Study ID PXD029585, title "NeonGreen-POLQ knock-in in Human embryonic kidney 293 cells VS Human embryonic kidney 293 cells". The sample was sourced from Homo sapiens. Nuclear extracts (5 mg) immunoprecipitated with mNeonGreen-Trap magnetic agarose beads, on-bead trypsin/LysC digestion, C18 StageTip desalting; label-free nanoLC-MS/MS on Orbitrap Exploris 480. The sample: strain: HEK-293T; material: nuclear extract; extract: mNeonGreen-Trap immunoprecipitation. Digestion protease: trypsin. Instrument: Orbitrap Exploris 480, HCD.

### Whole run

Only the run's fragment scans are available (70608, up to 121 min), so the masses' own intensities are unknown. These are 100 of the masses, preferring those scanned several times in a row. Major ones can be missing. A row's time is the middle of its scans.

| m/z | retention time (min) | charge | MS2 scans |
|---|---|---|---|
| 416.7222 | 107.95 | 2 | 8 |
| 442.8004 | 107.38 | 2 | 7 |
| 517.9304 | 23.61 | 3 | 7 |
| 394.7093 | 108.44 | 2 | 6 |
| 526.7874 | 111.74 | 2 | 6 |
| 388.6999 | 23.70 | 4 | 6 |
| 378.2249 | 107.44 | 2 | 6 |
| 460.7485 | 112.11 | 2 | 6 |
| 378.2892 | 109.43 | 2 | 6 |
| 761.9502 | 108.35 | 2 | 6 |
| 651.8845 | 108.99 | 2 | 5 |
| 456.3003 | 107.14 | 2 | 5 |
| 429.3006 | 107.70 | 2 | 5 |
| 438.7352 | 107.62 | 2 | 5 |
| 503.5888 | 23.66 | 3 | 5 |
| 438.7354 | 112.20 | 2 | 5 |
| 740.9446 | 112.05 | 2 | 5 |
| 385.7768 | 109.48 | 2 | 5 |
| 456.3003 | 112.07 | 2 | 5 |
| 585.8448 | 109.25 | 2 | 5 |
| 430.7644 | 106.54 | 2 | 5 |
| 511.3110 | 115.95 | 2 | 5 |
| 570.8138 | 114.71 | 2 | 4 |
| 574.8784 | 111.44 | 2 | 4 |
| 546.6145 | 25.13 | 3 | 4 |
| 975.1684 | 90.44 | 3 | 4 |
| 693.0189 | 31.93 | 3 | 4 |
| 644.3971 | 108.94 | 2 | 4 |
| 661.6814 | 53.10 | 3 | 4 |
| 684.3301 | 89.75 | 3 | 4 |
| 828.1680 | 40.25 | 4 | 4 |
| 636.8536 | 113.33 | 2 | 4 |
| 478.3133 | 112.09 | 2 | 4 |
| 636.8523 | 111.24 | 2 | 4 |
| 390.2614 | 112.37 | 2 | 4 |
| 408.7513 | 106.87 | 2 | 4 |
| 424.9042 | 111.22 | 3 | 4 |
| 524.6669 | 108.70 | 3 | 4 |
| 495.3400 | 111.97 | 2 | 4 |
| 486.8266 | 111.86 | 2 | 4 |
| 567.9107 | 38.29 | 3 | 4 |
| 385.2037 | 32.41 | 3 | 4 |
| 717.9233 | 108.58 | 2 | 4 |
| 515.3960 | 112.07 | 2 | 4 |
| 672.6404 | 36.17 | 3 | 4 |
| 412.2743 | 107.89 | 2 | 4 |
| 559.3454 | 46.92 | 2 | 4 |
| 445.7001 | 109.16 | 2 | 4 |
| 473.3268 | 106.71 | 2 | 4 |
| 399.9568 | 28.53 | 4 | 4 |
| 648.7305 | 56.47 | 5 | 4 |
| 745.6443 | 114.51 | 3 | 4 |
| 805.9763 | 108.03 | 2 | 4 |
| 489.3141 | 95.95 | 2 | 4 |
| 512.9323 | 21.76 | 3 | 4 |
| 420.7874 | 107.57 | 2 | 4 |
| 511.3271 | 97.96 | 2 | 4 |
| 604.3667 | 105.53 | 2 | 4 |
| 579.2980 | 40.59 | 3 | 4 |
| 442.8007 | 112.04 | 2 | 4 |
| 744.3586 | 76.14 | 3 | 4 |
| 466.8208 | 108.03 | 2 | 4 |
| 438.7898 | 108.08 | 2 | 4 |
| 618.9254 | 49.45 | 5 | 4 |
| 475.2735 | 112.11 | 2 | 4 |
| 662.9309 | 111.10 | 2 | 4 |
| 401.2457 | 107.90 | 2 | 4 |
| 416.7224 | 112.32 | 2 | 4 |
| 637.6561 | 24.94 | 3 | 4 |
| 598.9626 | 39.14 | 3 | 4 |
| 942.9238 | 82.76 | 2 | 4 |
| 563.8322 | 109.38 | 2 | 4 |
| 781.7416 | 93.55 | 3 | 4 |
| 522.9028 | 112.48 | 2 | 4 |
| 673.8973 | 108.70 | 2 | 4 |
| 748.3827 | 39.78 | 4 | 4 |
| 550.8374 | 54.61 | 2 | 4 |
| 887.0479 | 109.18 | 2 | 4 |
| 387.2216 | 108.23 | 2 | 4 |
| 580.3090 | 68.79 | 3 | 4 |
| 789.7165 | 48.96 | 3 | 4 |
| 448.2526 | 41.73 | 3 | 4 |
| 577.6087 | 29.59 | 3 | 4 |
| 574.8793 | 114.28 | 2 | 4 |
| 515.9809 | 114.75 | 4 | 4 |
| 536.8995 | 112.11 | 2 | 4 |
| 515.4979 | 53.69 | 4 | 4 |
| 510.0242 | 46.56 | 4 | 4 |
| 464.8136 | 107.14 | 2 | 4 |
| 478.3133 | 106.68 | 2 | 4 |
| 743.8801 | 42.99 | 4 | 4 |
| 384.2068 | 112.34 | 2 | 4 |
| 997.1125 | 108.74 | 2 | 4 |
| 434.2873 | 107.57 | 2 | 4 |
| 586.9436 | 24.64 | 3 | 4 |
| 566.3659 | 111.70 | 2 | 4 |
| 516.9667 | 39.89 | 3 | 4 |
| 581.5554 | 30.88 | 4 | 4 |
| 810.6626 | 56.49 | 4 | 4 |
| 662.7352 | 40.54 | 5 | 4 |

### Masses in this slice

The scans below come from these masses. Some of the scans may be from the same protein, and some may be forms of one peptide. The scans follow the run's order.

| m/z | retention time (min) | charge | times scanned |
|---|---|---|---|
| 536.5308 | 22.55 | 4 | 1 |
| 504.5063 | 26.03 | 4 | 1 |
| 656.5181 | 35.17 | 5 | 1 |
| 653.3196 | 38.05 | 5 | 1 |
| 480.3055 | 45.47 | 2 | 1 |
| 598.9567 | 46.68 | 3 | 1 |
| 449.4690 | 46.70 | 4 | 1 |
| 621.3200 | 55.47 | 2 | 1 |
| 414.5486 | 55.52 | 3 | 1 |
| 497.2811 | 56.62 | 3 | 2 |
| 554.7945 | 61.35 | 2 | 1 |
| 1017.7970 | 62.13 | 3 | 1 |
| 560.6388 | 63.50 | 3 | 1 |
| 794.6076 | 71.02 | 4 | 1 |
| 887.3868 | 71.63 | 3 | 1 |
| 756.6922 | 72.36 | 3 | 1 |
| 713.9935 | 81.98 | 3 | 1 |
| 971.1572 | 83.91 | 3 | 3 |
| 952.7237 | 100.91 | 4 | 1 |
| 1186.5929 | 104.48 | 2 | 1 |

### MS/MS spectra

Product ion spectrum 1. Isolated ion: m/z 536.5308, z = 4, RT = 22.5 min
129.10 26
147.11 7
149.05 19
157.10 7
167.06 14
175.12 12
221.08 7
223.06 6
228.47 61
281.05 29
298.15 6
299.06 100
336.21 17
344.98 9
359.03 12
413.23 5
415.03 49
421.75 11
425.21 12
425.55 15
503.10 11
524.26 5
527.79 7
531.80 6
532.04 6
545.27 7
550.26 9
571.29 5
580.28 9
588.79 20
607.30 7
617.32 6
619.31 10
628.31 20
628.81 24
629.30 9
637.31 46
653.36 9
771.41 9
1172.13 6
ID: KWKPSSGVPSTSDDSRRPR
Estimated confidence: probable
Fragment annotation: [(637.31, "y_11^2"), (628.81, "y_11-NH3^2"), (628.31, "y_11-H2O^2"), (588.79, "y_10^2"), (336.21, "y_5^2"), (425.55, "y_11^3 iso1"), (175.12, "y_1"), (425.21, "y_11^3"), (580.28, "y_10-NH3^2"), (771.41, "b_7"), (545.27, "y_9^2"), (527.79, "b_10^2"), (298.15, "b_2-NH3")]

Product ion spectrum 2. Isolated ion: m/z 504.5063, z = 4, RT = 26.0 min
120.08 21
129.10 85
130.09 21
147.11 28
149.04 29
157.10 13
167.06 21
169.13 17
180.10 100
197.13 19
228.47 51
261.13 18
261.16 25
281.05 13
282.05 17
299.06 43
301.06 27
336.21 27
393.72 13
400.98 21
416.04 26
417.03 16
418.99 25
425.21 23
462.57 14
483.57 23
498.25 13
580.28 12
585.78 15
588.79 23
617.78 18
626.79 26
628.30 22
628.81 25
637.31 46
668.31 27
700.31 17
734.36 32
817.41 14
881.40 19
Relative to scan 1, this peptide measures about 128.10 Da lighter. The peaks in common include scan 1's y_5^2, y_10^2, y_11^2 and y_11^3.
ID: WKPSSGVPSTSDDSRRPR
Estimated confidence: uncertain
Fragment annotation: [(637.31, "y_11^2"), (336.21, "y_5^2"), (628.81, "y_11-H2O^2 iso1"), (588.79, "y_10^2"), (425.21, "y_11^3"), (628.30, "y_11-H2O^2"), (393.72, "y_6^2")]

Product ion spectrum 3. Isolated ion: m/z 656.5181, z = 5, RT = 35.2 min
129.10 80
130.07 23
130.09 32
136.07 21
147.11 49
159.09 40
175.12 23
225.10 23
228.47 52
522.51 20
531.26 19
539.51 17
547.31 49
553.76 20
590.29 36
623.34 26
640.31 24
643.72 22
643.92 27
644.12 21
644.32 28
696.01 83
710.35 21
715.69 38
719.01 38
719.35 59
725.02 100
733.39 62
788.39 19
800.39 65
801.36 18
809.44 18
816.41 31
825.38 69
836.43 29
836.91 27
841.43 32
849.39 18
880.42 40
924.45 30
ID: SHIRTDDVHAKDNTRPGANSPEM[Oxidation]WSEAIK
Estimated confidence: probable
Fragment annotation: [(725.02, "b_20^3"), (696.01, "b_19^3"), (129.10, "y_1-H2O"), (825.38, "b_7"), (800.39, "b_22^3"), (733.39, "y_6"), (147.11, "y_1"), (547.31, "y_5"), (159.09, "W immonium"), (880.42, "y_7"), (130.09, "y_1-NH3"), (924.45, "b_8"), (644.32, "precursor-CH4SO^5 iso3"), (643.92, "precursor-CH4SO^5 iso1"), (225.10, "b_2"), (643.72, "precursor-CH4SO^5"), (644.12, "precursor-CH4SO^5 iso2"), (710.35, "b_6"), (553.76, "y_9^2"), (531.26, "b_9^2"), (849.39, "b_23^3")]

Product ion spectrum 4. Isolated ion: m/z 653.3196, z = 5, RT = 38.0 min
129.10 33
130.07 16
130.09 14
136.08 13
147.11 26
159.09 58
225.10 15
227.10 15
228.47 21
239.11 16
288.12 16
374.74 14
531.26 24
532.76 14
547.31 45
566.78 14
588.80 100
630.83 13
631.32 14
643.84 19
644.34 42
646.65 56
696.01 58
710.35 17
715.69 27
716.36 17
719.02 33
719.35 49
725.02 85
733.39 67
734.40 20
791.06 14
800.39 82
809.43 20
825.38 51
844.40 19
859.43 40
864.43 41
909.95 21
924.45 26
Relative to scan 3, the neutral mass is about 15.99 Da lighter. Recurring here: that scan's b_8, b_9^2, b_19^3, b_20^3, b_22^3, y_1, y_5 and y_6. Moved by the same mass: scan 3's y_7 to 864.43.
ID: SHIRTDDVHAKDNTRPGANSPEMWSEAIK
Estimated confidence: probable
Fragment annotation: [(725.02, "b_20^3"), (800.39, "b_22^3"), (733.39, "y_6"), (159.09, "W immonium"), (696.01, "b_19^3"), (825.38, "b_7"), (547.31, "y_5"), (864.43, "y_7"), (129.10, "y_1-H2O"), (147.11, "y_1"), (924.45, "b_8"), (531.26, "b_9^2"), (716.36, "y_6-NH3"), (288.12, "int(SEA)"), (225.10, "b_2"), (227.10, "int(PE)"), (130.09, "y_1-NH3"), (566.78, "b_10^2"), (630.83, "b_11^2")]

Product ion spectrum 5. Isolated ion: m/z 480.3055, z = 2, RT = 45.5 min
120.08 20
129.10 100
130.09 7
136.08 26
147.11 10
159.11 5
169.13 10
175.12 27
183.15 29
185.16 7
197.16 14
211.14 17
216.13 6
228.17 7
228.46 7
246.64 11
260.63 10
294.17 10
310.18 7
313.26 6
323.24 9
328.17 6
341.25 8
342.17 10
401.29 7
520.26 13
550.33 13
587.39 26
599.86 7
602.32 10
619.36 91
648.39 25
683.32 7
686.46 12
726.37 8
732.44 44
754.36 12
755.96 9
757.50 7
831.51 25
ID: KVIPSLFR
Estimated confidence: secure
Fragment annotation: [(619.36, "y_5"), (732.44, "y_6"), (175.12, "y_1"), (831.51, "y_7"), (120.08, "F immonium"), (211.14, "b_2-NH3"), (602.32, "y_5-NH3"), (323.24, "b_3-H2O"), (341.25, "b_3"), (228.17, "b_2"), (313.26, "a_3")]

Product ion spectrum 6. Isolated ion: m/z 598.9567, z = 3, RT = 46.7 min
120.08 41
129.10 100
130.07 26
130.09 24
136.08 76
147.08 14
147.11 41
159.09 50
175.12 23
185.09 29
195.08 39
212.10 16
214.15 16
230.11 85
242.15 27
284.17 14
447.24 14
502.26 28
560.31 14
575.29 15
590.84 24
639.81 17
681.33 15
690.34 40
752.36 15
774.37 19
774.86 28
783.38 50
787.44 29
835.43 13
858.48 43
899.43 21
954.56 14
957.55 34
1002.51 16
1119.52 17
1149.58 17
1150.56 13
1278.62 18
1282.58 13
ID: TQWTEFNGIRDYHK
Estimated confidence: secure
Fragment annotation: [(129.10, "y_1-H2O"), (230.11, "b_2"), (136.08, "Y immonium"), (783.38, "y_12^2"), (159.09, "W immonium"), (120.08, "F immonium"), (147.11, "y_1"), (690.34, "y_11^2"), (774.86, "y_12-NH3^2"), (130.09, "y_1-NH3"), (774.37, "y_12-H2O^2"), (1278.62, "y_10"), (1149.58, "y_9"), (639.81, "y_10^2"), (1002.51, "y_8"), (212.10, "b_2-H2O"), (575.29, "y_9^2"), (681.33, "y_11-H2O^2"), (284.17, "y_2"), (447.24, "y_3")]
Likely interfering peptide: QLVAGAVAGAVSR, charge 2, m/z 599.85; its peaks: y_1 175.12, b_2 242.15, y_6 560.31, y_9 787.44, y_10 858.48, y_11 957.55

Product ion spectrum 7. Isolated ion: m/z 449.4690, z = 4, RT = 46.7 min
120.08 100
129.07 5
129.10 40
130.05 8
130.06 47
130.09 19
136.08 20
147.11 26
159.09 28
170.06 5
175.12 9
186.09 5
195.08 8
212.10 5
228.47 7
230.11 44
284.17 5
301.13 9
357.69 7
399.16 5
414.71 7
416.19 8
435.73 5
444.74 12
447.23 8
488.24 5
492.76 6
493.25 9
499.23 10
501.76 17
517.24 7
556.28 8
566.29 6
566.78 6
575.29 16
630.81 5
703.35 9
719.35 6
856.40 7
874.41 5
Same neutral mass as scan 6, in a different charge state and at about the same time. Recurring here: scan 6's b_2, y_1, y_2, y_3 and y_9^2.
ID: TQWTEFNGIRDYHK
Estimated confidence: secure
Fragment annotation: [(120.08, "F immonium"), (230.11, "b_2"), (129.10, "y_1-H2O"), (159.09, "W immonium"), (147.11, "y_1"), (136.08, "Y immonium"), (130.09, "y_1-NH3"), (501.76, "y_8^2"), (575.29, "y_9^2"), (444.74, "y_7^2"), (499.23, "b_4-H2O"), (301.13, "int(YH)"), (447.23, "y_3"), (416.19, "b_3"), (517.24, "b_4"), (492.76, "y_8-H2O^2"), (566.78, "y_9-NH3^2"), (566.29, "y_9-H2O^2"), (284.17, "y_2"), (435.73, "y_7-H2O^2"), (630.81, "y_10-H2O^2"), (212.10, "b_2-H2O"), (399.16, "b_3-NH3")]

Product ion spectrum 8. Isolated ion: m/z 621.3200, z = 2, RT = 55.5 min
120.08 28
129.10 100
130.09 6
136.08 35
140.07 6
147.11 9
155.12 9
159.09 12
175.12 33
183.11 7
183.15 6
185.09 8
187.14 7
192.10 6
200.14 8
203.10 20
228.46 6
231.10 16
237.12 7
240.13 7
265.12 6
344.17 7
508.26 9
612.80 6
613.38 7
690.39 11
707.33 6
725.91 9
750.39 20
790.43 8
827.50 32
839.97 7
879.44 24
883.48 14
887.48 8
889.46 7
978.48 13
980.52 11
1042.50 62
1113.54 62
ID: KAYEELFWR
Estimated confidence: secure
Fragment annotation: [(1042.50, "y_7"), (1113.54, "y_8"), (136.08, "Y immonium"), (175.12, "y_1"), (120.08, "F immonium"), (879.44, "y_6"), (750.39, "y_5"), (159.09, "W immonium"), (508.26, "y_3"), (200.14, "b_2"), (183.11, "b_2-NH3"), (344.17, "y_2-NH3"), (612.80, "precursor-NH3^2")]

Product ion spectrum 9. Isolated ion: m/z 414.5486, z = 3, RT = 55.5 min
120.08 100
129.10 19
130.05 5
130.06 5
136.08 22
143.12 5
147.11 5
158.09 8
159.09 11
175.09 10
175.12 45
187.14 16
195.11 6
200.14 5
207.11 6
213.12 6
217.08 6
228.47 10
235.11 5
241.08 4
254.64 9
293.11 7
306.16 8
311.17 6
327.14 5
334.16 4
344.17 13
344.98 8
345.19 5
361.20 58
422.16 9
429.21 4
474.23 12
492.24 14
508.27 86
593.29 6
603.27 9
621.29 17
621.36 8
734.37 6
Same neutral mass as scan 8, in a different charge state and at about the same time. Shared peaks include that scan's b_2, y_1 and y_3.
ID: KAYEELFWR
Estimated confidence: secure
Fragment annotation: [(120.08, "F immonium"), (508.27, "y_3"), (361.20, "y_2"), (175.12, "y_1"), (136.08, "Y immonium"), (621.29, "b_5"), (492.24, "b_4"), (344.17, "y_2-NH3"), (474.23, "b_4-H2O"), (159.09, "W immonium"), (254.64, "y_3^2"), (603.27, "b_5-H2O"), (422.16, "int(YEE)"), (621.36, "y_4"), (158.09, "y_1-NH3"), (306.16, "int(FW-CO)"), (293.11, "int(YE)"), (734.37, "b_6"), (207.11, "int(AY-CO)"), (593.29, "a_5"), (200.14, "b_2"), (345.19, "b_3-H2O"), (235.11, "int(AY)"), (334.16, "int(FW)")]

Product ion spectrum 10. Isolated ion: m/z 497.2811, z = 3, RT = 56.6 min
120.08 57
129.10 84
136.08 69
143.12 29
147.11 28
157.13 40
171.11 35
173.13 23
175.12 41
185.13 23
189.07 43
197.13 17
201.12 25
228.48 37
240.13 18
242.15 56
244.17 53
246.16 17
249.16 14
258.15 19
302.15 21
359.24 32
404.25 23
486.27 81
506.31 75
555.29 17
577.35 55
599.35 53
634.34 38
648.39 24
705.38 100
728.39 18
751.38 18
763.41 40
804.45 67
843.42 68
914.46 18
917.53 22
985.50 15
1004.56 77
ID: MGLAISLVATEKEK
Estimated confidence: secure
Fragment annotation: [(705.38, "y_6"), (129.10, "y_1-H2O"), (1004.56, "y_9"), (804.45, "y_7"), (242.15, "int(GLA)"), (189.07, "b_2"), (634.34, "y_5"), (147.11, "y_1"), (404.25, "y_3"), (917.53, "y_8"), (302.15, "b_3"), (258.15, "y_2-H2O")]

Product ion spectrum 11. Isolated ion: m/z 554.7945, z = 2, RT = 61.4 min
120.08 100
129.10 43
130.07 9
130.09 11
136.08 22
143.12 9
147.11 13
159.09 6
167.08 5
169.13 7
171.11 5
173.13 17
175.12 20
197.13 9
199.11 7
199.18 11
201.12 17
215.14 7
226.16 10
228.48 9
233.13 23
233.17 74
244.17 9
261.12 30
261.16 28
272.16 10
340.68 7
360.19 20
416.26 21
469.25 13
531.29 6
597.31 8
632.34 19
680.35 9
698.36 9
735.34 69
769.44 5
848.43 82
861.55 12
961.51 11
ID: FLICTDVAAR
Estimated confidence: secure
Fragment annotation: [(120.08, "F immonium"), (848.43, "y_8"), (233.17, "a_2"), (735.34, "y_7"), (261.16, "b_2"), (416.26, "y_4"), (175.12, "y_1"), (632.34, "y_6"), (961.51, "y_9"), (143.12, "int(VA-CO)"), (531.29, "y_5"), (171.11, "int(VA)")]

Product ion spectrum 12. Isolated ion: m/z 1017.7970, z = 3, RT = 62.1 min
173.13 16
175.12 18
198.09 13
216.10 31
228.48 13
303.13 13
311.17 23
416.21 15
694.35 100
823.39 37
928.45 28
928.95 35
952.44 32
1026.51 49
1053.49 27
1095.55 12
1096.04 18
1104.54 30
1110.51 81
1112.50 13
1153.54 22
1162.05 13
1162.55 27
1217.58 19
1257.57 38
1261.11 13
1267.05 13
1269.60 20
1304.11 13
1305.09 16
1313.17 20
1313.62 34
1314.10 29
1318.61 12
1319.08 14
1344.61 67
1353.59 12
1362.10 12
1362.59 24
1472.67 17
ID: LSQSSQDSS[Phospho]PVRNLQSFGTEEPAYSTR
Estimated confidence: probable
Next best: LSQSSQDS[Phospho]SPVRNLQSFGTEEPAYSTR - outside chance
Fragment annotation (best match): [(694.35, "y_6"), (1110.51, "y_10"), (1344.61, "y_12"), (1026.51, "y_18^2"), (1257.57, "y_11"), (823.39, "y_7"), (928.95, "y_16^2 iso1"), (952.44, "y_8"), (216.10, "int(SQ)"), (1104.54, "y_20-H3PO4^2"), (928.45, "y_16^2"), (1162.55, "y_21-H3PO4^2 iso1"), (1053.49, "y_9"), (1362.59, "y_24^2 iso1"), (311.17, "b_3-H2O"), (1153.54, "y_20^2"), (1269.60, "y_23-H3PO4^2"), (175.12, "y_1"), (1472.67, "y_13"), (173.13, "a_2"), (416.21, "b_4"), (198.09, "int(SQ-H2O)"), (1162.05, "y_21-H3PO4^2"), (303.13, "int(SQS)"), (1362.10, "y_24^2"), (1353.59, "y_24-NH3^2")]

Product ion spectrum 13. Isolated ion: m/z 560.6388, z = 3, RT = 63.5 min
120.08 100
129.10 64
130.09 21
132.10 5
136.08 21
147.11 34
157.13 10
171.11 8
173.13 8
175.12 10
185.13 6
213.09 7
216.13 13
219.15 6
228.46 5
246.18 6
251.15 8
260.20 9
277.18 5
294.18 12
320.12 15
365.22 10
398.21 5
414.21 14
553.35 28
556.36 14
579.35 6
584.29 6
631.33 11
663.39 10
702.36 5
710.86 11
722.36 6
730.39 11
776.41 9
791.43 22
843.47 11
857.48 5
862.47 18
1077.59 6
ID: DGFVALSKAPDGYIVK
Estimated confidence: probable
Fragment annotation: [(120.08, "F immonium"), (129.10, "y_1-H2O"), (147.11, "y_1"), (791.43, "y_7"), (130.09, "y_1-NH3"), (136.08, "Y immonium"), (862.47, "y_8"), (320.12, "b_3"), (216.13, "int(SK)"), (157.13, "int(AL-CO)"), (171.11, "int(VA)"), (213.09, "int(PD)"), (1077.59, "y_10"), (185.13, "int(AL)"), (246.18, "y_2"), (579.35, "y_5")]

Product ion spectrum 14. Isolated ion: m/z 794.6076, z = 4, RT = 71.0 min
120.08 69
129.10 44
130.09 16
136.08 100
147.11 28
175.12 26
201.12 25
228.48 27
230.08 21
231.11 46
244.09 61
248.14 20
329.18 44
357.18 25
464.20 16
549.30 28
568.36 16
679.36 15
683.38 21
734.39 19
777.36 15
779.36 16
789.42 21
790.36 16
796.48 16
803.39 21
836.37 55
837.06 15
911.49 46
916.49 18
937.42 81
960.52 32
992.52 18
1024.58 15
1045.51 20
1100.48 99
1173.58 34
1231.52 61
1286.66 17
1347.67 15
ID: QFDNYGEEFTMHDTIGCYLDIDKGHVK
Estimated confidence: probable
Fragment annotation: [(136.08, "Y immonium"), (120.08, "F immonium"), (911.49, "y_8"), (129.10, "y_1-H2O"), (147.11, "y_1"), (683.38, "y_6"), (248.14, "a_2"), (568.36, "y_5"), (796.48, "y_7"), (130.09, "y_1-NH3"), (790.36, "precursor-NH3^4"), (1347.67, "y_12"), (1024.58, "y_9")]

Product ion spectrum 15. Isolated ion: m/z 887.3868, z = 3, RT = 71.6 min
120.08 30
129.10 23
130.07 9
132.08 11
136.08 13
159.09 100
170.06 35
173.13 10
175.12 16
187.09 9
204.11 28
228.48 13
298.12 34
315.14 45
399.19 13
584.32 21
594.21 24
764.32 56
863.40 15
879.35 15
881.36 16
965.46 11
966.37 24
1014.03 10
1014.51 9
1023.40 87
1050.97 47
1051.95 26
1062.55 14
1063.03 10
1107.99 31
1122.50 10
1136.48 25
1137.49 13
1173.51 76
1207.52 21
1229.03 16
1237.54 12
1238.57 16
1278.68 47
ID: WQMNP[Oxidation]YDRGS[Dehydrated]AFAIGSDGLCCQSR
Estimated confidence: outside chance
Fragment annotation: [(159.09, "W immonium"), (1173.51, "y_22^2"), (1050.97, "y_20^2"), (315.14, "b_2"), (298.12, "b_2-NH3"), (1107.99, "y_21^2"), (120.08, "F immonium"), (881.36, "y_8"), (175.12, "y_1"), (1229.03, "y_23-NH3^2"), (136.08, "Y immonium"), (1237.54, "y_23^2")]

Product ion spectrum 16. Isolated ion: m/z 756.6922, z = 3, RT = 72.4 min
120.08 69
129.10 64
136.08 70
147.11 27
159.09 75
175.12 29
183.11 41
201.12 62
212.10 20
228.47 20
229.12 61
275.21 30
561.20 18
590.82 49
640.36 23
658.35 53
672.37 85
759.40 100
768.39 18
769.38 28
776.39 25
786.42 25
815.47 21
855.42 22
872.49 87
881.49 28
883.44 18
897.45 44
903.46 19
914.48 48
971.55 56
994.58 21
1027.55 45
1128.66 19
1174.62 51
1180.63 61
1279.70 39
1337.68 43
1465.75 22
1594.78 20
ID: IDCDNLEQYFIQQGGGPDKK
Estimated confidence: secure
Fragment annotation: [(136.08, "Y immonium"), (120.08, "F immonium"), (129.10, "y_1-H2O"), (201.12, "a_2"), (229.12, "b_2"), (658.35, "y_7"), (1174.62, "y_11"), (914.48, "y_9"), (1027.55, "y_10"), (897.45, "y_9-NH3"), (1337.68, "y_12"), (275.21, "y_2"), (769.38, "y_8-NH3"), (147.11, "y_1"), (1465.75, "y_13"), (212.10, "int(GGP)"), (1594.78, "y_14"), (561.20, "b_5"), (768.39, "y_8-H2O")]

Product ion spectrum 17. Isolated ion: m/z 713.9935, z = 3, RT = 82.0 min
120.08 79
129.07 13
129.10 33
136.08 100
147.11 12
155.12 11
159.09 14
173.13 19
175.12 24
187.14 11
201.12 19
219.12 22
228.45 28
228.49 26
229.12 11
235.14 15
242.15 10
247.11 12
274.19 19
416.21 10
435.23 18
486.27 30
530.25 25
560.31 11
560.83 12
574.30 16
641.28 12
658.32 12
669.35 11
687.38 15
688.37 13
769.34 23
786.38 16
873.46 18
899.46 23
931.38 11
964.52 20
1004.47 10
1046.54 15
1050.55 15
Against scan 16, this peptide measures about 128.10 Da lighter. The peaks in common include scan 16's b_2 and y_1. Moved by the same mass: that scan's y_7 to 530.25 (y_6 here), y_9 to 786.38 (y_8 here), y_10 to 899.46 (y_9 here), y_11 to 1046.54 (y_10 here).
ID: IDCDNLEQYFIQQGGGPDK
Estimated confidence: secure
Fragment annotation: [(136.08, "Y immonium"), (120.08, "F immonium"), (129.10, "y_1-H2O"), (530.25, "y_6"), (899.46, "y_9"), (769.34, "y_8-NH3"), (201.12, "a_2"), (786.38, "y_8"), (1046.54, "y_10"), (658.32, "y_7"), (147.11, "y_1"), (641.28, "y_7-NH3"), (931.38, "b_8"), (229.12, "b_2"), (416.21, "y_4"), (242.15, "int(IQ)")]

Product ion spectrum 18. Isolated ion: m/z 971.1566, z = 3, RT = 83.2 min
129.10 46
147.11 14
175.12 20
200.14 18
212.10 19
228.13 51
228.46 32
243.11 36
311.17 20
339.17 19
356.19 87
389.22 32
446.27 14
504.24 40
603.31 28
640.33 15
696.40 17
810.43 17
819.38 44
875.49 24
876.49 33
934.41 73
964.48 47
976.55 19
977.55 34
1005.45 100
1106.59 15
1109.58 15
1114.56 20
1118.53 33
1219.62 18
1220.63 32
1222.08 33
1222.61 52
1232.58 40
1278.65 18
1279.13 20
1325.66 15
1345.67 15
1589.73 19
ID: INQLSELADPLKDELNLADSEVDNQK
Estimated confidence: secure
Fragment annotation: [(1005.45, "y_9"), (356.19, "b_3"), (934.41, "y_8"), (228.13, "b_2"), (964.48, "y_17^2"), (129.10, "y_1-H2O"), (819.38, "y_7"), (504.24, "y_4"), (1232.58, "y_11"), (243.11, "int(NQ)"), (1118.53, "y_10"), (1222.08, "y_22^2"), (389.22, "y_3"), (603.31, "y_5"), (339.17, "b_3-NH3"), (1589.73, "y_14"), (200.14, "a_2"), (696.40, "int(PLKDEL)"), (1345.67, "y_12"), (147.11, "y_1")]
Likely interfering peptide: SDSDDDDLPNVTLDSVNETGSTALSIAR, charge 3, m/z 969.78; its peaks: y_1 175.12, y_4 446.27, y_9 875.49, y_10 976.55, y_12 1219.62

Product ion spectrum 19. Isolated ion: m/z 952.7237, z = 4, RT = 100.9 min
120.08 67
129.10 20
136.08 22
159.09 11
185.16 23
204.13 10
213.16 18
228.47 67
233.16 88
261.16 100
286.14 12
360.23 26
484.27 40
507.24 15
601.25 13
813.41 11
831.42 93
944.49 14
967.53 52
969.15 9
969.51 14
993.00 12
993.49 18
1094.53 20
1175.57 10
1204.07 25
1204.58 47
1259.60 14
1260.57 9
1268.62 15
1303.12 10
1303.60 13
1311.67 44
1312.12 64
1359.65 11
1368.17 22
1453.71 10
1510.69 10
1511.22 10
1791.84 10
ID: FLVLDEADGLLSQGYSDFINRMHNQIPQVTSDGK
Estimated confidence: probable
Fragment annotation: [(261.16, "b_2"), (831.42, "y_8"), (233.16, "a_2"), (120.08, "F immonium"), (1204.58, "y_21^2 iso1"), (360.23, "b_3"), (1204.07, "y_21^2"), (185.16, "int(LV-CO)"), (1368.17, "y_24^2"), (136.08, "Y immonium"), (129.10, "y_1-H2O"), (213.16, "int(LV)"), (993.49, "y_17^2 iso1"), (507.24, "y_5"), (1259.60, "y_22-NH3^2"), (286.14, "int(DGL)"), (993.00, "y_17^2"), (1359.65, "b_24-H2O^2"), (813.41, "y_8-H2O"), (204.13, "y_2"), (1303.12, "b_23-NH3^2"), (1175.57, "y_20^2"), (969.15, "y_26^3")]

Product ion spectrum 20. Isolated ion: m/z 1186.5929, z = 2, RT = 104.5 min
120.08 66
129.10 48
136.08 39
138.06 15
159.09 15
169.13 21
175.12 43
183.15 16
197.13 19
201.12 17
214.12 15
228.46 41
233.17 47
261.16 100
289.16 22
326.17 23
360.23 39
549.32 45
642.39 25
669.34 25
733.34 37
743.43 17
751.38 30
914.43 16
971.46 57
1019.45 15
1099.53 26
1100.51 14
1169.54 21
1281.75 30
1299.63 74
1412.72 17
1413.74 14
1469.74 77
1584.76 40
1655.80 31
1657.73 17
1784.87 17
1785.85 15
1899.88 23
ID: FLVLDEADGLLSQGYSDFINR
Estimated confidence: secure
Fragment annotation: [(261.16, "b_2"), (1469.74, "y_13"), (1299.63, "y_11"), (120.08, "F immonium"), (971.46, "y_8"), (233.17, "a_2"), (549.32, "y_4"), (175.12, "y_1"), (1584.76, "y_14"), (360.23, "b_3"), (136.08, "Y immonium"), (1655.80, "y_15"), (751.38, "y_6"), (1099.53, "y_9"), (1899.88, "y_17"), (289.16, "y_2"), (1169.54, "y_10-NH3"), (201.12, "int(LS)"), (1412.72, "y_12"), (914.43, "y_7")]

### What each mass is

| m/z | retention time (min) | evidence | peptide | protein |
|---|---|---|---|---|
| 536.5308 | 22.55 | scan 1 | KWKPSSGVPSTSDDSRRPR | ZCRB1 |
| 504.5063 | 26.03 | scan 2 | WKPSSGVPSTSDDSRRPR (uncertain) | ZCRB1, if the peptide is right |
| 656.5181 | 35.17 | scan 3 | SHIRTDDVHAKDNTRPGANSPEM[Oxidation]WSEAIK | DDX1 |
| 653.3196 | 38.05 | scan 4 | SHIRTDDVHAKDNTRPGANSPEMWSEAIK | DDX1 |
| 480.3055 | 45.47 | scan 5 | KVIPSLFR | OTULINL |
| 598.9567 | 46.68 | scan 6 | TQWTEFNGIRDYHK | OTULINL |
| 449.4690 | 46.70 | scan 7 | TQWTEFNGIRDYHK | OTULINL |
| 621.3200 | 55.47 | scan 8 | KAYEELFWR | OTULINL |
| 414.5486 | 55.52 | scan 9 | KAYEELFWR | OTULINL |
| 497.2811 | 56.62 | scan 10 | MGLAISLVATEKEK | DDX1 |
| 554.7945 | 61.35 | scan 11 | FLICTDVAAR | DDX1 |
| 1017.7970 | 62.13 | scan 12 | LSQSSQDSS[Phospho]PVRNLQSFGTEEPAYSTR (site uncertain) | KAT7 |
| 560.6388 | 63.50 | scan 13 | DGFVALSKAPDGYIVK | DDX1 |
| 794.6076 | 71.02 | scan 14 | QFDNYGEEFTMHDTIGCYLDIDKGHVK | DDX1 |
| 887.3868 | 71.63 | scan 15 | WQMNP[Oxidation]YDRGS[Dehydrated]AFAIGSDGLCCQSR (only a guess) | DDX1, if the peptide is right |
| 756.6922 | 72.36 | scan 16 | IDCDNLEQYFIQQGGGPDKK | DDX1 |
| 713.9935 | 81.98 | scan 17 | IDCDNLEQYFIQQGGGPDK | DDX1 |
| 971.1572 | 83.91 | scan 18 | INQLSELADPLKDELNLADSEVDNQK | SMC6 |
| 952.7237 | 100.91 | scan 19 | FLVLDEADGLLSQGYSDFINRMHNQIPQVTSDGK | DDX1 |
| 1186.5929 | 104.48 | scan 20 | FLVLDEADGLLSQGYSDFINR | DDX1 |

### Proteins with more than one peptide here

- Scans 3, 4, 10, 11, 13, 14, 16, 17, 19 and 20: 9 peptides of ATP-dependent RNA helicase DDX1 (DDX1, Q92499). These scans cover residues 178-204, 253-268, 366-399, 462-490, 517-536, 568-577 and 612-625 of its 740 residues. Scan 15 may belong here too.
- Scans 5, 6, 7, 8 and 9: 3 peptides of Inactive ubiquitin thioesterase OTULINL (OTULINL, Q9NUU6). These scans cover residues 116-124, 208-221 and 262-269 of its 356 residues.